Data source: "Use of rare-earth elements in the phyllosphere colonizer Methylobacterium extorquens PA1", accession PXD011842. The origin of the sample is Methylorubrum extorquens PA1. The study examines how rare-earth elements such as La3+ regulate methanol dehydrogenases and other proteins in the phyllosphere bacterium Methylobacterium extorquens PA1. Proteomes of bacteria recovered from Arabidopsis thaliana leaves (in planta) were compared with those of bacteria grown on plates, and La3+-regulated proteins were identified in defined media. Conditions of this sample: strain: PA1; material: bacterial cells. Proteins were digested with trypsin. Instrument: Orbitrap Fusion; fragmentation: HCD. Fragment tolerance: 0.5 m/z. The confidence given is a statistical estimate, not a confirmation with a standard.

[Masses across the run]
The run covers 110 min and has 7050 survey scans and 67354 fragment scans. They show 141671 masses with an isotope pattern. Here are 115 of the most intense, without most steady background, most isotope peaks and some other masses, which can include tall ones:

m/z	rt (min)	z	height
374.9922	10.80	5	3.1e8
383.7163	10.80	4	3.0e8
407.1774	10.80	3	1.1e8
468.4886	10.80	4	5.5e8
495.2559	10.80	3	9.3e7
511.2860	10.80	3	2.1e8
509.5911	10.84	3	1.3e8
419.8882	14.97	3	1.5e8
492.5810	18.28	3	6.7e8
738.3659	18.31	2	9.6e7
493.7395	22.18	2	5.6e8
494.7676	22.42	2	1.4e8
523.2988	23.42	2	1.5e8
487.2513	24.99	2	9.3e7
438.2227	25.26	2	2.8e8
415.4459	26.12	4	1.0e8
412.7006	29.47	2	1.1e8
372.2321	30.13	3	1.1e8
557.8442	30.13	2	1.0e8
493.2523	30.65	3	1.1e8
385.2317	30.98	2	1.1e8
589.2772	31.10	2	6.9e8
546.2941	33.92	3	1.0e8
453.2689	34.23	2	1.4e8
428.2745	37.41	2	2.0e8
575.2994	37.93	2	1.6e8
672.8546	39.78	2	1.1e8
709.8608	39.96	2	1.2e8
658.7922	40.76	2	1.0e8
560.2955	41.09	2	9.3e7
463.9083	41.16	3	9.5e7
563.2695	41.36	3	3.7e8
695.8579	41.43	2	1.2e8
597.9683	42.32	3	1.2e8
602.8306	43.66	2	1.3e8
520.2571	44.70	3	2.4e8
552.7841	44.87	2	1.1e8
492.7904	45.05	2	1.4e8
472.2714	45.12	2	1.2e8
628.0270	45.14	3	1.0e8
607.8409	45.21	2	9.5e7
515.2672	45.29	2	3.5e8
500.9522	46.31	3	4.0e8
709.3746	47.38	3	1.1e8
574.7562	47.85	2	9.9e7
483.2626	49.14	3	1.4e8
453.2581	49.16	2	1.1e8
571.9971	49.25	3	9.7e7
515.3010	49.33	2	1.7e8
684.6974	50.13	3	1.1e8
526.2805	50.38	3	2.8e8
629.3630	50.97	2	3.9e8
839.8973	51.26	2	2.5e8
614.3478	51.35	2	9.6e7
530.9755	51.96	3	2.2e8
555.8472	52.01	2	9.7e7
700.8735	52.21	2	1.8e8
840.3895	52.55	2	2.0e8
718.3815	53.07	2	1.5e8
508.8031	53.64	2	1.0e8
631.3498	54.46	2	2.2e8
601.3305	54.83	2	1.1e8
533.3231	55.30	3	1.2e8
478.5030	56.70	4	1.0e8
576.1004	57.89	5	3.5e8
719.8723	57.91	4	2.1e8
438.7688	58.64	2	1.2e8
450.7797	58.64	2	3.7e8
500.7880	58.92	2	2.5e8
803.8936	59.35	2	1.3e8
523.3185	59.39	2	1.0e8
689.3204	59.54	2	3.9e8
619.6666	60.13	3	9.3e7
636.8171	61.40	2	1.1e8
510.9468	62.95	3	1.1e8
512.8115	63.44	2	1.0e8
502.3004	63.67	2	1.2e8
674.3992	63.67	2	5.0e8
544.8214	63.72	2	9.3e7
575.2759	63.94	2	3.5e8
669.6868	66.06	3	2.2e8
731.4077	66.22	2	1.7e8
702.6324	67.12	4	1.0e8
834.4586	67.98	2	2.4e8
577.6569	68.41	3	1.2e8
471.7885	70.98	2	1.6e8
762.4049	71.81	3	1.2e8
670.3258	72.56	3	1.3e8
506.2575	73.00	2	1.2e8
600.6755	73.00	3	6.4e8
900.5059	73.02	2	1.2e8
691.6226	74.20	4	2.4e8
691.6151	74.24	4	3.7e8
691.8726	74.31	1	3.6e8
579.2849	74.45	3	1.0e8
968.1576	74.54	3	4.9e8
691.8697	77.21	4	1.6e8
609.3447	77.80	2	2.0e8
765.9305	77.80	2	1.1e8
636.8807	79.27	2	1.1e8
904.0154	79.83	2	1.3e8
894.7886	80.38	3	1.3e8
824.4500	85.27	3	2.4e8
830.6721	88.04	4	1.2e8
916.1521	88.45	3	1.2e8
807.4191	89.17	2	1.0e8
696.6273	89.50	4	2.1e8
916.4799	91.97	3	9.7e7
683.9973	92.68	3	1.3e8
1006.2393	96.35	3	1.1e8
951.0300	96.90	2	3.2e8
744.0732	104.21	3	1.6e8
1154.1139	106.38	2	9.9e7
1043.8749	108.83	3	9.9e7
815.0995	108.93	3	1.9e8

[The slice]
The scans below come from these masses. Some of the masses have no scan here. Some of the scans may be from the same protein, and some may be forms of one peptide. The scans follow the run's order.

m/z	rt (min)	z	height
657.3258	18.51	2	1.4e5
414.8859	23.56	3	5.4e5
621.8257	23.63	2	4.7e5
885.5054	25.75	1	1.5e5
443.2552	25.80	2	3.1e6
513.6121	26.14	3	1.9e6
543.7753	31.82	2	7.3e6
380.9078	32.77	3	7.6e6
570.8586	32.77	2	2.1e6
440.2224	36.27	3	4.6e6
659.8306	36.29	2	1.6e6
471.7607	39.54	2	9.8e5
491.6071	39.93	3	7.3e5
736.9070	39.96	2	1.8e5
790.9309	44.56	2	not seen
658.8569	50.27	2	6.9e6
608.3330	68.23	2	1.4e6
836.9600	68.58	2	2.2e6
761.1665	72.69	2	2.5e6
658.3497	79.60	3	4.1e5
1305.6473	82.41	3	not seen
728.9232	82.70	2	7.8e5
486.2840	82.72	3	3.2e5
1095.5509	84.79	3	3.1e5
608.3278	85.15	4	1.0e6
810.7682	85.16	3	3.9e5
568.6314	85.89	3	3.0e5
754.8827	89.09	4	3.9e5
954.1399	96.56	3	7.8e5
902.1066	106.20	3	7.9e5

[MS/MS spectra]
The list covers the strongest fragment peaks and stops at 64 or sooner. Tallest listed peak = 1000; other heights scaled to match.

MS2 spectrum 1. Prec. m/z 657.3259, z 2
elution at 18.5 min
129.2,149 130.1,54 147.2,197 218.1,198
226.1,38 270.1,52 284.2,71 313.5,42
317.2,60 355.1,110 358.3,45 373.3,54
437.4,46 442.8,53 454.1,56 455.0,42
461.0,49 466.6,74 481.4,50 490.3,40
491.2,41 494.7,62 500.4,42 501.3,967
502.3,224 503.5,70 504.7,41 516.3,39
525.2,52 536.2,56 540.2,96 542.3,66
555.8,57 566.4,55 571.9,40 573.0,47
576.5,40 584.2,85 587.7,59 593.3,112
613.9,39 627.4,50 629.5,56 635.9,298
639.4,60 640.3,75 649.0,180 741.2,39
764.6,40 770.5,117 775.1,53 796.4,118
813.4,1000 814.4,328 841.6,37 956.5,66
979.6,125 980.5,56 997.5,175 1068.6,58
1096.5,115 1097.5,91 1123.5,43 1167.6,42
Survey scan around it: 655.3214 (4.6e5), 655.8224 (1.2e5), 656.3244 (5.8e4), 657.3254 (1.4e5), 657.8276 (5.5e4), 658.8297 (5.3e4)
Annotated peaks: 129.2 = y1-H2O; 147.2 = y1; 218.1 = y2; 317.2 = y3; 358.3 = b3; 437.4 = b4-H2O; 501.3 = y5; 502.3 = y5 isotope; 566.4 = b5-H2O; 584.2 = b5; 796.4 = b8-NH3; 813.4 = b8; 814.4 = b8 isotope; 956.5 = y10; 979.6 = b10-H2O; 997.5 = b10; 1068.6 = a11; 1096.5 = b11; 1097.5 = b11 isotope; 1167.6 = b12
Possible sequences:
1. [+43.0058]-SARPEGGDPSVAK (uncertain, 55%)

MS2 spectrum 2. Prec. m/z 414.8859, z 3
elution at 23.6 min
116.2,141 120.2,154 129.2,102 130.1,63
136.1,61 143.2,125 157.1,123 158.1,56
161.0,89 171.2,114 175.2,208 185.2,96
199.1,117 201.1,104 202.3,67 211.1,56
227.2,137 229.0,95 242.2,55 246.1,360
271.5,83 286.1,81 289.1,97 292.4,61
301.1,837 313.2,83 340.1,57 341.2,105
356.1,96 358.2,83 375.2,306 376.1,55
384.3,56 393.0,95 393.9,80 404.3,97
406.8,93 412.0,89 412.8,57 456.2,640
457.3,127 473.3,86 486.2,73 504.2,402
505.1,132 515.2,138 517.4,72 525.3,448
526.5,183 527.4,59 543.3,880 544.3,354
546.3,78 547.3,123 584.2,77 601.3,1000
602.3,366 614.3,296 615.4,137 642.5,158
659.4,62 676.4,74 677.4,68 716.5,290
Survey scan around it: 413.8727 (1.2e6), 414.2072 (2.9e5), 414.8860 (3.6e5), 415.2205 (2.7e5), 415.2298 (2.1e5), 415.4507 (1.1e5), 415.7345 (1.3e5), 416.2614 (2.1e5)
Annotated peaks: 129.2 = a1; 157.1 = y1-H2O; 171.2 = b3²⁺; 175.2 = y1; 211.1 = b2-NH3; 246.1 = y2; 301.1 = y5²⁺; 341.2 = b3; 358.2 = y3-NH3; 375.2 = y3; 376.1 = y3 isotope; 456.2 = b4; 457.3 = b4 isotope; 486.2 = y4-H2O; 504.2 = y4; 505.1 = y4 isotope; 525.3 = b5-H2O; 526.5 = b5-H2O isotope; 543.3 = b5; 544.3 = b5 isotope; 584.2 = y5-NH3; 601.3 = y5; 602.3 = y5 isotope; 642.5 = b6
Possible sequences:
1. RALDSVPEEAR (secure, 99%)

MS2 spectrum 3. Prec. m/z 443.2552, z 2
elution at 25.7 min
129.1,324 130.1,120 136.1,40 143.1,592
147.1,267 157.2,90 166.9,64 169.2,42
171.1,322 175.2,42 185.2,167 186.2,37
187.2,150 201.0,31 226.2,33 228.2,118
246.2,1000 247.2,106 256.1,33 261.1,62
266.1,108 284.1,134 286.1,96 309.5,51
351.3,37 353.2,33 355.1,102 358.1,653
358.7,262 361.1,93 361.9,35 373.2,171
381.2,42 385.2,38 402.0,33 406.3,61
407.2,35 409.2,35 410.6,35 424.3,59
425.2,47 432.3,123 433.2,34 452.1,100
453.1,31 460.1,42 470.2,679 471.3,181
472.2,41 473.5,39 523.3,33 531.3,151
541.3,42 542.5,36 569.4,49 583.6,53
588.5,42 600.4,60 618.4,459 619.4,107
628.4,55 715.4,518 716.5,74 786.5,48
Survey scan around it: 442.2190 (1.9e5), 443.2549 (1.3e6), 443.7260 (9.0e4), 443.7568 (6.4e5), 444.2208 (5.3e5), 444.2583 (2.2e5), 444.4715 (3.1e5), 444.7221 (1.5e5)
Annotated peaks: 129.1 = y1-H2O; 143.1 = a2; 147.1 = y1; 171.1 = b2; 228.2 = y2-H2O; 246.2 = y2; 266.1 = y5²⁺; 355.1 = b4; 358.1 = y7²⁺; 361.1 = y3; 432.3 = y4; 433.2 = y4 isotope; 531.3 = y5; 600.4 = y6-H2O; 618.4 = y6; 619.4 = y6 isotope; 715.4 = y7; 716.5 = y7 isotope; 786.5 = y8
Possible sequences:
1. VAPSVADVK (secure, 99%)

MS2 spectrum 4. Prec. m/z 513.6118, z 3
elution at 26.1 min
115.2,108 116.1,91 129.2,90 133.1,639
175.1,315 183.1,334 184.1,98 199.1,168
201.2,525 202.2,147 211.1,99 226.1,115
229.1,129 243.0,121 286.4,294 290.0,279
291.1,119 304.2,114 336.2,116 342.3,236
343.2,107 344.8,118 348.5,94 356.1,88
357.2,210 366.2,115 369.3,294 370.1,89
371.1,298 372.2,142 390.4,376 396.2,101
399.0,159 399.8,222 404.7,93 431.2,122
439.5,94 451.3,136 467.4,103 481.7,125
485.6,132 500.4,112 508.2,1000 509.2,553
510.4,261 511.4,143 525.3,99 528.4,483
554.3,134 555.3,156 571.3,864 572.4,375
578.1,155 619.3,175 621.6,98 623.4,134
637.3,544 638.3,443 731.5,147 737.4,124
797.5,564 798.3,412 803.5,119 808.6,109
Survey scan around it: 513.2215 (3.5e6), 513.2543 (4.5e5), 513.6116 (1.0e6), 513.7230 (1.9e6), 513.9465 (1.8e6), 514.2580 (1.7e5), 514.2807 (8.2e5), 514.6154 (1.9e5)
Annotated peaks: 175.1 = y1; 183.1 = b2-H2O; 201.2 = b2; 304.2 = y2; 371.1 = b4; 467.4 = y3; 500.4 = b5-H2O
Possible sequences:
1. LSVAFDNVILYER (favoured, 65%)

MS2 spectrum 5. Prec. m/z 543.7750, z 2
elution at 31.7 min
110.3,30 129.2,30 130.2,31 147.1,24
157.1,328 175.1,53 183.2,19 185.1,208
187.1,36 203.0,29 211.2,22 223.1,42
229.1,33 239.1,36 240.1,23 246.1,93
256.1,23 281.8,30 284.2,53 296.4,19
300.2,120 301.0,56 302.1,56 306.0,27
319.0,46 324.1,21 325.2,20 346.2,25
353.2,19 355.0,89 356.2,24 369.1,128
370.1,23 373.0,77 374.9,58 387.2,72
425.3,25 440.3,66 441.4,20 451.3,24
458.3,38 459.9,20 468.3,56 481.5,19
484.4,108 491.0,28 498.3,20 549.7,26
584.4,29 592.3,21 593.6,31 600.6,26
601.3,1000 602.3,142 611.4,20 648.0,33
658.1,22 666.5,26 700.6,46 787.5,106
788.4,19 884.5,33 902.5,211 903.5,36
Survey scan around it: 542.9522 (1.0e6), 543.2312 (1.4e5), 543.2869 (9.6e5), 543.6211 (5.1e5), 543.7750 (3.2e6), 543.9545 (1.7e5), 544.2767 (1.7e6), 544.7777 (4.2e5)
Compared with scan 2, the neutral mass is about 156.10 Da lighter. Recurring here: scan 2's y1, y2 and y5. Shifted by that mass: that scan's b3 to 185.1 (b2 here), b4 to 300.2 (b3 here), b5 to 387.2 (b4 here).
Annotated peaks: 157.1 = a2 or y1-H2O; 175.1 = y1; 185.1 = b2; 229.1 = y2-NH3; 246.1 = y2; 300.2 = b3; 369.1 = b4-H2O; 370.1 = b4-H2O isotope; 387.2 = b4; 468.3 = b5-H2O; 584.4 = y5-NH3; 601.3 = y5; 602.3 = y5 isotope; 787.5 = y7; 788.4 = y7 isotope; 902.5 = y8; 903.5 = y8 isotope
Possible sequences:
1. ALDSVPEEAR (secure, 99%)

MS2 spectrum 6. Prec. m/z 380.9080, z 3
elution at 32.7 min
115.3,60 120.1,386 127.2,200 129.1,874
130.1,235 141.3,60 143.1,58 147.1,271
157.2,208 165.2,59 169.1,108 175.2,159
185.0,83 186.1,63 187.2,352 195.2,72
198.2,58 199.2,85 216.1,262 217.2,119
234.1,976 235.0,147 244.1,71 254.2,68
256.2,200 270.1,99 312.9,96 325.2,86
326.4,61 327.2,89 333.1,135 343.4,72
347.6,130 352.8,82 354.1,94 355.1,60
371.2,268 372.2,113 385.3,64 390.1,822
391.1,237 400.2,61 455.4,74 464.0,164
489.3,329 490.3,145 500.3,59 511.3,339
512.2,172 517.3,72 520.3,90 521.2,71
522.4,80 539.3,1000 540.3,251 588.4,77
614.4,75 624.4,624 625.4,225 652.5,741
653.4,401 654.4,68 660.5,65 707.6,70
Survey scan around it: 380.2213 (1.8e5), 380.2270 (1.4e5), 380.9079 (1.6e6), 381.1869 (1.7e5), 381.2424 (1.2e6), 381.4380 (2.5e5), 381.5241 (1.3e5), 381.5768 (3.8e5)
Annotated peaks: 129.1 = y1-H2O; 147.1 = y1; 187.2 = a2; 216.1 = y2-H2O; 234.1 = y2; 270.1 = b5²⁺; 327.2 = b6²⁺; 333.1 = y3; 371.2 = b3; 390.1 = y4; 391.1 = y4 isotope; 464.0 = y9²⁺; 489.3 = y5; 490.3 = y5 isotope; 520.3 = y10²⁺; 539.3 = b5; 540.3 = b5 isotope; 652.5 = b6; 653.4 = b6 isotope
Possible sequences:
1. TLRPALVGVSK (secure, 99%)

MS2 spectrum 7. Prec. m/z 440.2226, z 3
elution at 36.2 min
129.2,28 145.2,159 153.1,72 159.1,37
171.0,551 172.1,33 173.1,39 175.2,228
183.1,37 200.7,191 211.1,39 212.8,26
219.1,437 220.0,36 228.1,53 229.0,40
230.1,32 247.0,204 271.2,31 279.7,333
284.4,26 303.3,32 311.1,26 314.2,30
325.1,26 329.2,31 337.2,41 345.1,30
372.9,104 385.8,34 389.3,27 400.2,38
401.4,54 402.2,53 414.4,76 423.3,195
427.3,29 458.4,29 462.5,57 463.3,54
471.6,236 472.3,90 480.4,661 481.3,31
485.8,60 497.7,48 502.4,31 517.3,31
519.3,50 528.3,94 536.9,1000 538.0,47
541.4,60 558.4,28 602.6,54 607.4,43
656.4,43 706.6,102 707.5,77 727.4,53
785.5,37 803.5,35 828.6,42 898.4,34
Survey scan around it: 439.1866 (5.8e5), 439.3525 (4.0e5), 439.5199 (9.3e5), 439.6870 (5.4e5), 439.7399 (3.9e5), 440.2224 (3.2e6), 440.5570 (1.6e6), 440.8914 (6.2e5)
Annotated peaks: 175.2 = y1; 219.1 = a2; 247.0 = b2; 337.2 = y5²⁺; 372.9 = y6²⁺; 423.3 = y7²⁺; 471.6 = y8-H2O²⁺ or y8-NH3²⁺; 480.4 = y8²⁺; 536.9 = y9²⁺; 558.4 = y4
Possible sequences:
1. DMLNTADNIRR (secure, 99%)

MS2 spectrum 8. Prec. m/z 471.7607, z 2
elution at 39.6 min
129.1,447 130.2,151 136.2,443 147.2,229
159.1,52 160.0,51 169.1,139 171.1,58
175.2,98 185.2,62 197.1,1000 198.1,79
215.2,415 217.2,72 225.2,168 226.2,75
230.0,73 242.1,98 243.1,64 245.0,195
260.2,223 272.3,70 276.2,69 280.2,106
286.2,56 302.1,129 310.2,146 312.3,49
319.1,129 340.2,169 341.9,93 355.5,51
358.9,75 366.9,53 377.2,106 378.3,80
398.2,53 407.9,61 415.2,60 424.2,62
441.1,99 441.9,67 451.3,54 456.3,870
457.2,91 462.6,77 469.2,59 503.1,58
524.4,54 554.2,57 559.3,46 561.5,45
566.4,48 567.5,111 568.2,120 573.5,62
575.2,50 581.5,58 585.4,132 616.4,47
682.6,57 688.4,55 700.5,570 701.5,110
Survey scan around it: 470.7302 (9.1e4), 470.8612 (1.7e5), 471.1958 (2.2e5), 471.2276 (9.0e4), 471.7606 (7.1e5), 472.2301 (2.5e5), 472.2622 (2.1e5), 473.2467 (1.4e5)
Annotated peaks: 129.1 = y1-H2O; 147.2 = y1; 215.2 = a2; 225.2 = b2-H2O; 242.1 = y2-H2O; 260.2 = y2; 340.2 = b3-H2O; 341.9 = y6-H2O²⁺; 456.3 = y4; 457.2 = y4 isotope; 469.2 = b4-H2O; 585.4 = y5; 700.5 = y6; 701.5 = y6 isotope
Possible sequences:
1. EIDEPVLK (secure, 99%)

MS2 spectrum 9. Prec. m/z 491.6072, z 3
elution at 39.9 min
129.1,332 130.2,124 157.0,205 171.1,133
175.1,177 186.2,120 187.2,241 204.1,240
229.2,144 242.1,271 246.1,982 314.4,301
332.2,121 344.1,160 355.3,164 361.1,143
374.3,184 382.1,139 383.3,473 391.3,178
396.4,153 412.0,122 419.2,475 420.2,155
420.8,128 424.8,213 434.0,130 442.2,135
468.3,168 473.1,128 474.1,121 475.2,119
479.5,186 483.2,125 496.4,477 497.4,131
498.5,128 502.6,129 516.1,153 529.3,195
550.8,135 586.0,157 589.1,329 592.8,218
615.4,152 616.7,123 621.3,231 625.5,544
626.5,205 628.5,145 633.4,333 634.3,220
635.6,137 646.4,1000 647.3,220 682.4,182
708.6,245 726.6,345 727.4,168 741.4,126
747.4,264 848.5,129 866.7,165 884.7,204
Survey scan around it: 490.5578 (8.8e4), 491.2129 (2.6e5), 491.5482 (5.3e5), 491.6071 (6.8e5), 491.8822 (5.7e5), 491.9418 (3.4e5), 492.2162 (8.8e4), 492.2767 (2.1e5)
Annotated peaks: 129.1 = a1; 175.1 = y1; 229.2 = y2-NH3; 246.1 = y2; 361.1 = y3; 374.3 = y7²⁺; 383.3 = b3; 424.8 = y8²⁺; 496.4 = b4; 497.4 = b4 isotope; 589.1 = y5; 625.5 = b5; 626.5 = b5 isotope; 646.4 = y6; 647.3 = y6 isotope; 726.6 = b6; 727.4 = b6 isotope; 747.4 = y7; 848.5 = y8; 884.7 = b8
Possible sequences:
1. RILIETTGVEDAR (secure, 99%)

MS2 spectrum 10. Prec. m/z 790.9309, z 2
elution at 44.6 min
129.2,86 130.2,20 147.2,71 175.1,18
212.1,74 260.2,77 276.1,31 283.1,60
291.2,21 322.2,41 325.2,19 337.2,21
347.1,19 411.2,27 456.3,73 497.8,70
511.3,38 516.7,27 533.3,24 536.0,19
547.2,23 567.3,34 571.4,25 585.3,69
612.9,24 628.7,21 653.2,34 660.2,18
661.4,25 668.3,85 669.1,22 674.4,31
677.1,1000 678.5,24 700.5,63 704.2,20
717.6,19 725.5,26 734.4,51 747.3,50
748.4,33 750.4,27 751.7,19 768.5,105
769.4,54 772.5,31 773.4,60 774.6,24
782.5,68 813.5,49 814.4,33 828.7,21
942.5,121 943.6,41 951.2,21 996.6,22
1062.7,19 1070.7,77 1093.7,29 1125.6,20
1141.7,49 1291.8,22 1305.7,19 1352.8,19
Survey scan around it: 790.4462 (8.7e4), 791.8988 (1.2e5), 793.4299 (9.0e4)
Compared with scan 8, the neutral mass is about 638.34 Da heavier. Recurring here: scan 8's y1, y2, y4, y5 and y6.
Annotated peaks: 129.2 = y1-H2O; 147.2 = y1; 260.2 = y2; 456.3 = y4; 511.3 = b5; 567.3 = y5-H2O; 571.4 = y10²⁺; 585.3 = y5; 668.3 = y12-H2O²⁺ or y12-NH3²⁺; 677.1 = y12²⁺; 700.5 = y6; 734.4 = y13²⁺; 750.4 = b7-H2O; 768.5 = b7; 769.4 = b7 isotope; 813.5 = y7; 814.4 = y7 isotope; 942.5 = y8; 943.6 = y8 isotope; 996.6 = b9; 1070.7 = y9; 1125.6 = b10; 1141.7 = y10
Possible sequences:
1. LDPNAKEIDEPVLK (secure, 99%)

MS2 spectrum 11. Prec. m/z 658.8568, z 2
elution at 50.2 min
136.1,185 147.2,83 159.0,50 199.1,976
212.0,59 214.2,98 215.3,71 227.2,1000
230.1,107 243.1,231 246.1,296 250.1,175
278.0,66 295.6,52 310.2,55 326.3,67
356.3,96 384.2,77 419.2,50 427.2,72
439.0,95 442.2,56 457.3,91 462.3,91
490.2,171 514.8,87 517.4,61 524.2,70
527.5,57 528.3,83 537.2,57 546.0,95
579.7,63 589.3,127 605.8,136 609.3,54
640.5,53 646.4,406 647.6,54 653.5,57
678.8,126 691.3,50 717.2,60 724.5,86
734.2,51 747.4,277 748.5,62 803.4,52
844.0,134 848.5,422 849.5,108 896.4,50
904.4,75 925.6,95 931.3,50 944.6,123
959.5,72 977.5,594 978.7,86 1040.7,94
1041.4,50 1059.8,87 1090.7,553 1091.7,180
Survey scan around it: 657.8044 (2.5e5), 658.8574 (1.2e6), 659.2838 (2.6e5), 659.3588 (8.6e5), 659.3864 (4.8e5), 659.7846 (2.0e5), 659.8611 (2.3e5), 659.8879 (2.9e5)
Against scan 9, the neutral mass is about 156.10 Da lighter. Recurring here: scan 9's y2, y5, y6, y7 and y8. Shifted by that mass: scan 9's b3 to 227.2 (b2 here).
Annotated peaks: 199.1 = a2; 227.2 = b2; 246.1 = y2; 490.2 = y4; 546.0 = y10²⁺; 589.3 = y5; 646.4 = y6; 653.5 = b6-H2O; 747.4 = y7; 748.5 = y7 isotope; 848.5 = y8; 849.5 = y8 isotope; 959.5 = y9-H2O; 977.5 = y9; 1090.7 = y10; 1091.7 = y10 isotope
Possible sequences:
1. ILIETTGVEDAR (secure, 99%)

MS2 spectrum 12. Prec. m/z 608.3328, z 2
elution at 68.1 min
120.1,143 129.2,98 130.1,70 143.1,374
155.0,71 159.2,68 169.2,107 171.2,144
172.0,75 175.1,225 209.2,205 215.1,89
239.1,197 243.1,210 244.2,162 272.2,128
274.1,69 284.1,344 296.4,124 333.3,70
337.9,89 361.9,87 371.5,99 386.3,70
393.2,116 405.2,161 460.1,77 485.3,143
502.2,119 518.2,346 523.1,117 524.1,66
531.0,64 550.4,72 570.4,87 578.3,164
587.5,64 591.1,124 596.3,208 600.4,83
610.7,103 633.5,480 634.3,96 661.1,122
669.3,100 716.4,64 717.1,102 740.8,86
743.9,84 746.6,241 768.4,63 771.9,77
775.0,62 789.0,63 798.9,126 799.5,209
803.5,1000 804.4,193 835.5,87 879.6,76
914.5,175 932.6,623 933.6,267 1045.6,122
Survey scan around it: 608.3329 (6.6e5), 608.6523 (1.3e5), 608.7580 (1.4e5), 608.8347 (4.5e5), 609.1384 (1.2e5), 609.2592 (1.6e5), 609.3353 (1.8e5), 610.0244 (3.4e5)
Annotated peaks: 143.1 = a2; 171.2 = b2; 175.1 = y1; 284.1 = b3; 405.2 = y3; 518.2 = y4; 633.5 = y5; 634.3 = y5 isotope; 746.6 = y6; 803.5 = y7; 804.4 = y7 isotope; 914.5 = y8-H2O; 932.6 = y8; 933.6 = y8 isotope; 1045.6 = y9
Possible sequences:
1. GLIEGIDLTER (secure, 99%)

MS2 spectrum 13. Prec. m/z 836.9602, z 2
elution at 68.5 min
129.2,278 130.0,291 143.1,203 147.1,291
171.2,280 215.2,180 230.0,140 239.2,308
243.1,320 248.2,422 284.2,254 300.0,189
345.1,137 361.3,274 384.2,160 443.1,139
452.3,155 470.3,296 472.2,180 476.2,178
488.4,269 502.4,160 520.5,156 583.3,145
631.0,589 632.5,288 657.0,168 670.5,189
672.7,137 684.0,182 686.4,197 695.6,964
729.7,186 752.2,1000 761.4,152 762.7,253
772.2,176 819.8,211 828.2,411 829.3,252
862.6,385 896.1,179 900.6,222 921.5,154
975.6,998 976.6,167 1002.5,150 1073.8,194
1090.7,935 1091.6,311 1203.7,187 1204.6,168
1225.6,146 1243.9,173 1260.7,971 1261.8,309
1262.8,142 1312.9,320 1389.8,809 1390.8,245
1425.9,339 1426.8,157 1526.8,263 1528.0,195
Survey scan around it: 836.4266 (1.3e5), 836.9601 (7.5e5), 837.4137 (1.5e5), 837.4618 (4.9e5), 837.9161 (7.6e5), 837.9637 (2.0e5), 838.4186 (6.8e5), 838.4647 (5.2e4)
Compared with scan 12, the neutral mass is about 457.25 Da heavier. Shared peaks include that scan's b2 and b3. Moved by the same mass: that scan's y1 to 632.5 (y5 here), y3 to 862.6 (y7 here), y4 to 975.6 (y8 here), y5 to 1090.7 (y9 here), y6 to 1203.7 (y10 here).
Annotated peaks: 129.2 = y1-H2O; 143.1 = a2; 147.1 = y1; 171.2 = b2; 248.2 = y2; 284.2 = b3; 361.3 = y3; 452.3 = b5-H2O; 470.3 = b5; 488.4 = y8²⁺; 583.3 = b6; 631.0 = y11²⁺; 632.5 = y5; 657.0 = b12²⁺; 670.5 = a7; 695.6 = y12²⁺; 752.2 = y13²⁺; 761.4 = y6; 828.2 = precursor-H2O²⁺; 862.6 = y7; 975.6 = y8; 976.6 = y8 isotope; 1090.7 = y9; 1091.6 = y9 isotope; 1203.7 = y10; 1204.6 = y10 isotope; 1260.7 = y11; 1261.8 = y11 isotope; 1312.9 = b12; 1389.8 = y12; 1390.8 = y12 isotope; 1425.9 = b13; 1426.8 = b13 isotope; 1526.8 = b14
Possible sequences:
1. GLIEGIDLTERDLTK (secure, 99%)

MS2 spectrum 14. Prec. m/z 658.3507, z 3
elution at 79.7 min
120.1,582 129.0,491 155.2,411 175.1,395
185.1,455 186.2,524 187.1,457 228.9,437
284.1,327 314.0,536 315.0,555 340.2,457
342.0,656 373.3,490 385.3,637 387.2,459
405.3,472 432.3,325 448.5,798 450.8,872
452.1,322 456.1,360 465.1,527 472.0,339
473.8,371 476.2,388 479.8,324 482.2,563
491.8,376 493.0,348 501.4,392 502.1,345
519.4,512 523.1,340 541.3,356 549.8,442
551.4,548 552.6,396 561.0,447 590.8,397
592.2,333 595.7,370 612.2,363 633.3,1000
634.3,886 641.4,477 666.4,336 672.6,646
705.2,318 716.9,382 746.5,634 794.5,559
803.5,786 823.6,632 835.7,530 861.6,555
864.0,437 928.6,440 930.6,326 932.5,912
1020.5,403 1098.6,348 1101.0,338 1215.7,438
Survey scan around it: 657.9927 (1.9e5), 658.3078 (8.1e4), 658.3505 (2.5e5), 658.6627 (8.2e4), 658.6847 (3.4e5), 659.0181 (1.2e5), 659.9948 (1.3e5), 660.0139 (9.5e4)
Against scan 12, the neutral mass is about 757.38 Da heavier. The peaks in common include that scan's y1, y3, y5, y6, y7 and y8. Shifted by that mass: scan 12's b2 to 928.6 (b10 here).
Annotated peaks: 120.1 = immonium F; 129.0 = b2; 175.1 = y1; 405.3 = y3; 465.1 = b10²⁺; 592.2 = y16³⁺; 633.3 = y5; 672.6 = y12²⁺; 746.5 = y6; 794.5 = y14²⁺; 803.5 = y7; 835.7 = b17²⁺; 928.6 = b10; 932.5 = y8; 1215.7 = y11
Possible sequences:
1. AGAEGPFKGLIEGIDLTER (secure, 98%)

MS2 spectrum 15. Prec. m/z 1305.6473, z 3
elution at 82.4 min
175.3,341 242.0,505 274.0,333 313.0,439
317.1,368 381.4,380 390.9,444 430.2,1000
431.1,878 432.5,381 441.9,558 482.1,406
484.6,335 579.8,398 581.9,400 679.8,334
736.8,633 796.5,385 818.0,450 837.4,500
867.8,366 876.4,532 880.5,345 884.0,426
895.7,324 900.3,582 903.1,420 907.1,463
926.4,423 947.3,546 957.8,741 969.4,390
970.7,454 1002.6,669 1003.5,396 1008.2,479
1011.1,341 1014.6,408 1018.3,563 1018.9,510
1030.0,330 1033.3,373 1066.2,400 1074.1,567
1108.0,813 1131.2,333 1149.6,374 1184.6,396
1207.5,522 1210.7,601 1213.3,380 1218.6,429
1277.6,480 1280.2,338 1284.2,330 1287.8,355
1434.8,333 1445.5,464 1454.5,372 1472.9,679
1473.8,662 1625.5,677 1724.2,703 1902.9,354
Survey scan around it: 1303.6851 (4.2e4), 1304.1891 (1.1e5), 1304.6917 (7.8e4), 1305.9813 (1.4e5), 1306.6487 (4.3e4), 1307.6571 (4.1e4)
Annotated peaks: 175.3 = y1; 880.5 = y8; 895.7 = b7; 957.8 = b16²⁺; 1066.2 = y20²⁺; 1108.0 = y10 or y21-H2O²⁺; 1218.6 = y33³⁺; 1454.5 = b26²⁺; 1472.9 = b12; 1473.8 = b12 isotope
Possible sequences:
1. FDPNRHQAMFEVPNTEVPN[+0.9840]GTVVQVVQTGYVIGDR (outside chance, 35%)
2. FDPNRHQAMFEVPNTEVPNGTVVQ[+0.9840]VVQTGYVIGDR (outside chance, 25%)
3. FDPNRHQAMFEVPNTEVPNGTVVQVVQTGYVIGDR isolated at M+1 (outside chance, 15%)
4. FDPNRHQAMFEVPN[+0.9840]TEVPNGTVVQVVQTGYVIGDR (outside chance, 5%)

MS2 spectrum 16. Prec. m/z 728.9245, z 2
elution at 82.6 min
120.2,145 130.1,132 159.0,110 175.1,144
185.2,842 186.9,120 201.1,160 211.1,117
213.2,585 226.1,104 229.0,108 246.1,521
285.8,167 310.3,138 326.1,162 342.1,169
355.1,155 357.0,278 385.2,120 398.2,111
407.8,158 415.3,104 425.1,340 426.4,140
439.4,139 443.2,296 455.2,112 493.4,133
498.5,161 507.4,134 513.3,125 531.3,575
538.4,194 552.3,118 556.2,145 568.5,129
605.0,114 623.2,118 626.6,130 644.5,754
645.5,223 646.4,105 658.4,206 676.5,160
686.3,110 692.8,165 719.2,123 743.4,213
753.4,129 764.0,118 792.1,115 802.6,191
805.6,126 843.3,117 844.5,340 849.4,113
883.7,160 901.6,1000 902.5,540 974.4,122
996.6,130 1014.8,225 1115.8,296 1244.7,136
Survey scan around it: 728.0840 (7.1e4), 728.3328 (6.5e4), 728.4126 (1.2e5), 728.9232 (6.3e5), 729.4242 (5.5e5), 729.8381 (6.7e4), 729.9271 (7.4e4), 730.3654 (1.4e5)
Annotated peaks: 175.1 = y1; 185.2 = a2; 213.2 = b2; 246.1 = y2; 342.1 = b3; 415.3 = a4; 425.1 = b4-H2O; 443.2 = b4; 513.3 = y5-H2O; 531.3 = y5; 538.4 = b5-H2O; 556.2 = b5; 623.2 = y12²⁺; 644.5 = y6; 645.5 = y6 isotope; 743.4 = y7; 844.5 = y8; 901.6 = y9; 902.5 = y9 isotope; 996.6 = y10-H2O; 1014.8 = y10; 1115.8 = y11; 1244.7 = y12
Possible sequences:
1. LVETLGTVLGLDAR (secure, 99%)

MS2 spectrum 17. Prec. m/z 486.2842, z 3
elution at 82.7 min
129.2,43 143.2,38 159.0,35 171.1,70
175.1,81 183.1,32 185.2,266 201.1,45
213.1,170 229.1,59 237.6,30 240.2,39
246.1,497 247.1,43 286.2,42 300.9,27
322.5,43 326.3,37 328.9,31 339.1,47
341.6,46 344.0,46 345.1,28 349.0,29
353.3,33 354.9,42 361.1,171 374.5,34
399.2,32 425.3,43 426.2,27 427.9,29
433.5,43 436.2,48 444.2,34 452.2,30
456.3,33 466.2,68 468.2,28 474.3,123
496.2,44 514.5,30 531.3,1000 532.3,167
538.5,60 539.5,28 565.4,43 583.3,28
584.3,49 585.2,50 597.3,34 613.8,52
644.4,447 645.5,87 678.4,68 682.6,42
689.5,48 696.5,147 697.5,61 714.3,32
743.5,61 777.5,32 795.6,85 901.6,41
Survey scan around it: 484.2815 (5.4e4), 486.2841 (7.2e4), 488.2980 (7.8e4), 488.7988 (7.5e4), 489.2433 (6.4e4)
Same neutral mass as scan 16, at another charge and at about the same time. Shared peaks include scan 16's b2, y1, y2, y5, y6, y7 and y9.
Annotated peaks: 175.1 = y1; 185.2 = a2; 213.1 = b2; 246.1 = y2; 361.1 = y3; 474.3 = y4; 531.3 = y5; 532.3 = y5 isotope; 644.4 = y6; 645.5 = y6 isotope; 696.5 = b7-H2O; 697.5 = b7-H2O isotope; 714.3 = b7; 743.5 = y7; 795.6 = b8-H2O; 901.6 = y9
Possible sequences:
1. LVETLGTVLGLDAR (secure, 99%)

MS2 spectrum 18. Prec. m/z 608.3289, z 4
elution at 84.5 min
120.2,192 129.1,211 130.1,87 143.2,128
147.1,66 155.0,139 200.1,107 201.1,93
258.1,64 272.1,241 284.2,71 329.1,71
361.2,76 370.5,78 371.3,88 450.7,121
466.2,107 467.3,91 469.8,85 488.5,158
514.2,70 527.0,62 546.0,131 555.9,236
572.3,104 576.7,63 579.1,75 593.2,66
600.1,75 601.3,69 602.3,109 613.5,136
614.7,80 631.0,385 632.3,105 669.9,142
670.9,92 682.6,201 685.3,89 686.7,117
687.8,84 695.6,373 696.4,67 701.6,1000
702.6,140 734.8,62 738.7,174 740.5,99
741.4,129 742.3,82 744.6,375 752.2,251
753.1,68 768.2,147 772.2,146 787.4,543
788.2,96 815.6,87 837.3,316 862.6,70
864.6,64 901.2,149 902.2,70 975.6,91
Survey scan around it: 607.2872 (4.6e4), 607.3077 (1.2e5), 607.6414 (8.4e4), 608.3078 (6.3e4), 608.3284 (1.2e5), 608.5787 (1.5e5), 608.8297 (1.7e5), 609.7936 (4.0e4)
Compared with scan 14, the neutral mass is about 457.26 Da heavier. Shifted by that mass, divided by the ion's charge: that scan's y3 to 862.6 (y7 here), y12²⁺ to 901.2 (y16²⁺ here), y16³⁺ to 744.6 (y20³⁺ here).
Annotated peaks: 120.2 = immonium F; 129.1 = b2 or y1-H2O; 147.1 = y1; 200.1 = b3; 329.1 = b4; 361.2 = y3; 488.5 = y8²⁺; 546.0 = y9²⁺; 602.3 = y10²⁺ or a7; 614.7 = b13²⁺; 631.0 = y11²⁺; 682.6 = y18³⁺; 695.6 = y12²⁺; 701.6 = y19³⁺; 741.4 = b8-NH3; 744.6 = y20³⁺; 752.2 = y13²⁺; 768.2 = y21³⁺; 787.4 = y22³⁺ or a9; 815.6 = b9; 837.3 = y15²⁺; 862.6 = y7; 901.2 = y16²⁺; 975.6 = y8
Possible sequences:
1. AGAEGPFKGLIEGIDLTERDLTK (secure, 99%)

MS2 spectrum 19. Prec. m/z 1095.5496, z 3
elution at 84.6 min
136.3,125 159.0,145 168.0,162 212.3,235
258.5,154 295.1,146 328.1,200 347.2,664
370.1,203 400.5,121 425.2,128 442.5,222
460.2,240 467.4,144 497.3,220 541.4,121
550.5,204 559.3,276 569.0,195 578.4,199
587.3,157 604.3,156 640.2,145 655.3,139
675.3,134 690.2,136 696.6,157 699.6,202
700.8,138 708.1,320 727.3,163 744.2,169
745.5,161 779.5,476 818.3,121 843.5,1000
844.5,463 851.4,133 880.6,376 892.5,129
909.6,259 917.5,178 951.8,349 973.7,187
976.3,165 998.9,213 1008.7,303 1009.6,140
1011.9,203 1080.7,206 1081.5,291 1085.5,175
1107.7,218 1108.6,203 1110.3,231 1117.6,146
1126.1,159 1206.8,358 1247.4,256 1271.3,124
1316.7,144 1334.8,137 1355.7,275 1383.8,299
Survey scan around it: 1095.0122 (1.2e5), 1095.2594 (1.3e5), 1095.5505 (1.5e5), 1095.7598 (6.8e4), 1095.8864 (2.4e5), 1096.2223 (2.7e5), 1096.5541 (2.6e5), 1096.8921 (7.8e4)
Annotated peaks: 136.3 = immonium Y; 347.2 = y3; 460.2 = y4; 541.4 = y5-H2O; 559.3 = y5; 578.4 = b10²⁺; 587.3 = a5; 727.3 = b6-NH3; 779.5 = y7; 843.5 = b7; 844.5 = b7 isotope; 880.6 = y8; 951.8 = y18²⁺; 976.3 = b18²⁺; 1008.7 = y9; 1009.6 = y9 isotope; 1080.7 = b20-H2O²⁺; 1107.7 = y10; 1206.8 = y11; 1271.3 = y24²⁺; 1316.7 = y12-H2O; 1334.8 = y12; 1383.8 = b12
Possible sequences:
1. HQAMFEVPNTEVPNGTVVQVVQTGYVIGDR (probable, 90%)

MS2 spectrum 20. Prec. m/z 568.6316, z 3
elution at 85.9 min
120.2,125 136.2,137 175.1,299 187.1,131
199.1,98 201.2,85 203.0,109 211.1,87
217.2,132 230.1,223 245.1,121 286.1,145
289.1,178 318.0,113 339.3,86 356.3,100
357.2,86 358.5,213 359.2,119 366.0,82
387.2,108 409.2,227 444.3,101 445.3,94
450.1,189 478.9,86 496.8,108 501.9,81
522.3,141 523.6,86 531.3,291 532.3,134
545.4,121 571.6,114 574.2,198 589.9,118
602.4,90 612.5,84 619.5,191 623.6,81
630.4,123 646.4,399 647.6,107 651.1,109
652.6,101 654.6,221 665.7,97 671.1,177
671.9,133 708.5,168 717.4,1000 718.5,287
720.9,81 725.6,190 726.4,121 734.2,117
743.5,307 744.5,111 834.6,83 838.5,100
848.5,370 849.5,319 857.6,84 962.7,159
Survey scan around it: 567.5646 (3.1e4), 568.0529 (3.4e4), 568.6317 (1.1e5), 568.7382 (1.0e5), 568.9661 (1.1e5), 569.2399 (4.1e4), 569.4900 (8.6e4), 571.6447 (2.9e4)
Annotated peaks: 120.2 = immonium F; 175.1 = y1; 289.1 = y2; 531.3 = y4; 532.3 = y4 isotope; 630.4 = b6; 646.4 = y5; 652.6 = y11²⁺; 708.5 = b13²⁺; 717.4 = y6; 718.5 = y6 isotope; 743.5 = b7; 744.5 = b7 isotope; 838.5 = b8-H2O; 848.5 = y7
Possible sequences:
1. GPVFTQLLMADEINR (secure, 99%)

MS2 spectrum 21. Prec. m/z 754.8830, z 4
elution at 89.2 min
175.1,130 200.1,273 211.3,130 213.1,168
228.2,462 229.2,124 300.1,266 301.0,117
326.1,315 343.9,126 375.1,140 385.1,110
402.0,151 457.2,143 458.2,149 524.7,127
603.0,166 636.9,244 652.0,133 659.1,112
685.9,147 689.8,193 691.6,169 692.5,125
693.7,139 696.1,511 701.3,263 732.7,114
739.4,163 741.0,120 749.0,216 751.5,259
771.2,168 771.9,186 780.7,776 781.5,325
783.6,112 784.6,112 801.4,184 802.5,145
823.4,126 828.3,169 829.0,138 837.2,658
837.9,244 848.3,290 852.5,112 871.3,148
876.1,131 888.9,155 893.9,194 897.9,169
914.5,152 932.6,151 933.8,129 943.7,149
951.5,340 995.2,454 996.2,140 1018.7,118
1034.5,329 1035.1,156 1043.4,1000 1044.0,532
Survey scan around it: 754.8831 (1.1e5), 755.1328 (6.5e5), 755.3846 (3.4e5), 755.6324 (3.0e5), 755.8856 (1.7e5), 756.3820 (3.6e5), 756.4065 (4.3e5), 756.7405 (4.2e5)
Annotated peaks: 175.1 = y1; 200.1 = a2; 228.2 = b2; 375.1 = b3; 458.2 = b4-H2O; 636.9 = y10²⁺; 696.1 = y18³⁺; 780.7 = y13²⁺; 801.4 = b7; 837.2 = y14²⁺; 914.5 = b8-H2O or y7-NH3; 932.6 = b8; 1043.4 = y18²⁺ or b19²⁺
Possible sequences:
1. VQFTPDLMPSDILGTEILDEDAERRR (secure, 99%)

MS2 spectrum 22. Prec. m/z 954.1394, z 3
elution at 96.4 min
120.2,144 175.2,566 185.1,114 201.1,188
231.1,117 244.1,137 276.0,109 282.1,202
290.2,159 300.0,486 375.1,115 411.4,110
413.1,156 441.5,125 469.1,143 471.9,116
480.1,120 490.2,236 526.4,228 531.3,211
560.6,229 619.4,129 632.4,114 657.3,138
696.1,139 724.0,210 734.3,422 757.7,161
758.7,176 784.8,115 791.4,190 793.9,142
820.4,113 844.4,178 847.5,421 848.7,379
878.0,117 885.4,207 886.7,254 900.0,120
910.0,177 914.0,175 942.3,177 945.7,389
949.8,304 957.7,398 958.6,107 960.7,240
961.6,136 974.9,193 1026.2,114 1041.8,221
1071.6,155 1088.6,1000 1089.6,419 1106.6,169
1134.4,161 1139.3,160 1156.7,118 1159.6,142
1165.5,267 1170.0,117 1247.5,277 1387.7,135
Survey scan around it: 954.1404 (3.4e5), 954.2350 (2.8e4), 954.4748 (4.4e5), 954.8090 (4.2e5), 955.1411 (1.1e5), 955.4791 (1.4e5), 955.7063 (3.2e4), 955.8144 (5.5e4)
Annotated peaks: 120.2 = immonium F; 175.2 = y1; 490.2 = y4; 531.3 = b4; 619.4 = y5; 632.4 = b5; 734.3 = y6; 844.4 = b7; 847.5 = y7; 886.7 = b16²⁺; 957.7 = b8; 958.6 = b8 isotope; 1071.6 = y9-H2O or b9-NH3; 1088.6 = b9; 1156.7 = y21-H2O²⁺; 1165.5 = y21²⁺; 1247.5 = y11; 1387.7 = b12
Possible sequences:
1. RVQFTPDLMPSDILGTEILDEDAER (secure, 99%)

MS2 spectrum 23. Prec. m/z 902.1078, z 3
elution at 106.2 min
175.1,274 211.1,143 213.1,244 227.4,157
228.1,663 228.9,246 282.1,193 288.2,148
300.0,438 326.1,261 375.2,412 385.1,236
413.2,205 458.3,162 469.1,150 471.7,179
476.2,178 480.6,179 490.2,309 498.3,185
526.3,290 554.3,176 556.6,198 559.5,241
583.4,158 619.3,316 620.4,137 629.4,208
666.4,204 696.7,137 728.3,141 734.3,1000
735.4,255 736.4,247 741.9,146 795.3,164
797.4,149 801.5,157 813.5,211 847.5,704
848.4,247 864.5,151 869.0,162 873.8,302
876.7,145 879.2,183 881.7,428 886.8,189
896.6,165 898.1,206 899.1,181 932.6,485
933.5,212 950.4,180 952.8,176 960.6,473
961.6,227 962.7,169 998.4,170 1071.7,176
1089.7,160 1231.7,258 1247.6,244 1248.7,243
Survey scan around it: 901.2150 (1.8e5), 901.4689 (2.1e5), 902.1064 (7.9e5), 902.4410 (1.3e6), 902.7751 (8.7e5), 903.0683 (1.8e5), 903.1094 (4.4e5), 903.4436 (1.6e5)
Compared with scan 22, the neutral mass is about 156.09 Da lighter. Shared peaks include that scan's y1, y4, y5, y6, y7 and y11. Moved by the same mass: scan 22's b5 to 476.2 (b4 here), b8 to 801.5 (b7 here), b9 to 932.6 (b8 here), b12 to 1231.7 (b11 here).
Annotated peaks: 175.1 = y1; 211.1 = b2-NH3; 228.1 = b2; 375.2 = y3 or b3; 458.3 = b4-H2O; 476.2 = b4; 490.2 = y4; 619.3 = y5; 620.4 = y5 isotope; 734.3 = y6; 735.4 = y6 isotope; 795.3 = y14²⁺; 801.5 = b7; 847.5 = y7; 848.4 = y7 isotope; 886.8 = y16²⁺; 932.6 = b8; 933.5 = b8 isotope; 952.8 = y17²⁺; 960.6 = y8; 961.6 = y8 isotope; 1089.7 = y9; 1231.7 = b11; 1247.6 = y11
Possible sequences:
1. VQFTPDLMPSDILGTEILDEDAER (secure, 99%)

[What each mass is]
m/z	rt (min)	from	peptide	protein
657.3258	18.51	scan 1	[+43.0058]-SARPEGGDPSVAK (uncertain)	ATPase associated with various cellular activities AAA_3 (B7KU94), if the peptide is right
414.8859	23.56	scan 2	RALDSVPEEAR	grpE
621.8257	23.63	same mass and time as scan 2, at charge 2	RALDSVPEEAR	grpE
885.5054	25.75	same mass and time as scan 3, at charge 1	VAPSVADVK	ATPase associated with various cellular activities AAA_3 (B7KU94)
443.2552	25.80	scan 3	VAPSVADVK	ATPase associated with various cellular activities AAA_3 (B7KU94)
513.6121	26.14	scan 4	LSVAFDNVILYER (uncertain)	-
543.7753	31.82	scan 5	ALDSVPEEAR	grpE
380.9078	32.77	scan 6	TLRPALVGVSK	grpE
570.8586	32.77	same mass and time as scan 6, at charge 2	TLRPALVGVSK	grpE
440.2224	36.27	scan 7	DMLNTADNIRR	grpE
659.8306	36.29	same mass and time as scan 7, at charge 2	DMLNTADNIRR	grpE
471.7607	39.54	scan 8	EIDEPVLK	C-type cytochrome (A0A1S1P997)
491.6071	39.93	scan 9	RILIETTGVEDAR	ATPase associated with various cellular activities AAA_3 (B7KU94)
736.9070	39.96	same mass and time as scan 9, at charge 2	RILIETTGVEDAR	ATPase associated with various cellular activities AAA_3 (B7KU94)
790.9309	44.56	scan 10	LDPNAKEIDEPVLK	C-type cytochrome (A0A1S1P997)
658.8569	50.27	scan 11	ILIETTGVEDAR	ATPase associated with various cellular activities AAA_3 (B7KU94)
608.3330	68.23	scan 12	GLIEGIDLTER	grpE
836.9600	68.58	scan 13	GLIEGIDLTERDLTK	grpE
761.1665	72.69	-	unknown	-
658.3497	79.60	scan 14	AGAEGPFKGLIEGIDLTER	grpE
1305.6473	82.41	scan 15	FDPNRHQAMFEVPNTEVPN[+0.9840]GTVVQVVQTGYVIGDR (only a guess)	grpE, if the peptide is right
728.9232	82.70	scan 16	LVETLGTVLGLDAR	ATPase associated with various cellular activities AAA_3 (B7KU94)
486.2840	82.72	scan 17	LVETLGTVLGLDAR	ATPase associated with various cellular activities AAA_3 (B7KU94)
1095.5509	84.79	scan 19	HQAMFEVPNTEVPNGTVVQVVQTGYVIGDR	grpE
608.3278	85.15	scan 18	AGAEGPFKGLIEGIDLTERDLTK	grpE
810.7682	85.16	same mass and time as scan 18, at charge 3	AGAEGPFKGLIEGIDLTERDLTK	grpE
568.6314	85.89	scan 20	GPVFTQLLMADEINR	ATPase associated with various cellular activities AAA_3 (B7KU94)
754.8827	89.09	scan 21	VQFTPDLMPSDILGTEILDEDAERRR	ATPase associated with various cellular activities AAA_3 (B7KU94)
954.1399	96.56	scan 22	RVQFTPDLMPSDILGTEILDEDAER	ATPase associated with various cellular activities AAA_3 (B7KU94)
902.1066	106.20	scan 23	VQFTPDLMPSDILGTEILDEDAER	ATPase associated with various cellular activities AAA_3 (B7KU94)

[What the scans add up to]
- Scans 2, 5, 6, 7, 12, 13, 14, 18 and 19: 9 peptides of Protein GrpE (grpE, B7L041, Methylorubrum extorquens). These scans cover residues 81-124 and 146-186 of its 202 residues. Scan 15 may belong here too.
- Scans 3, 9, 11, 16, 17, 20, 21, 22 and 23: 8 peptides of ATPase associated with various cellular activities AAA_3 (Mchl_1736, B7KU94, Methylorubrum extorquens). These scans cover residues 72-112, 119-133, 205-217 and 293-301 of its 336 residues. Scan 1 may belong here too.
- Scans 8 and 10: 2 peptides of C-type cytochrome (BK022_03750, A0A1S1P997, Methylorubrum extorquens). These scans cover residues 40-53 of its 199 residues.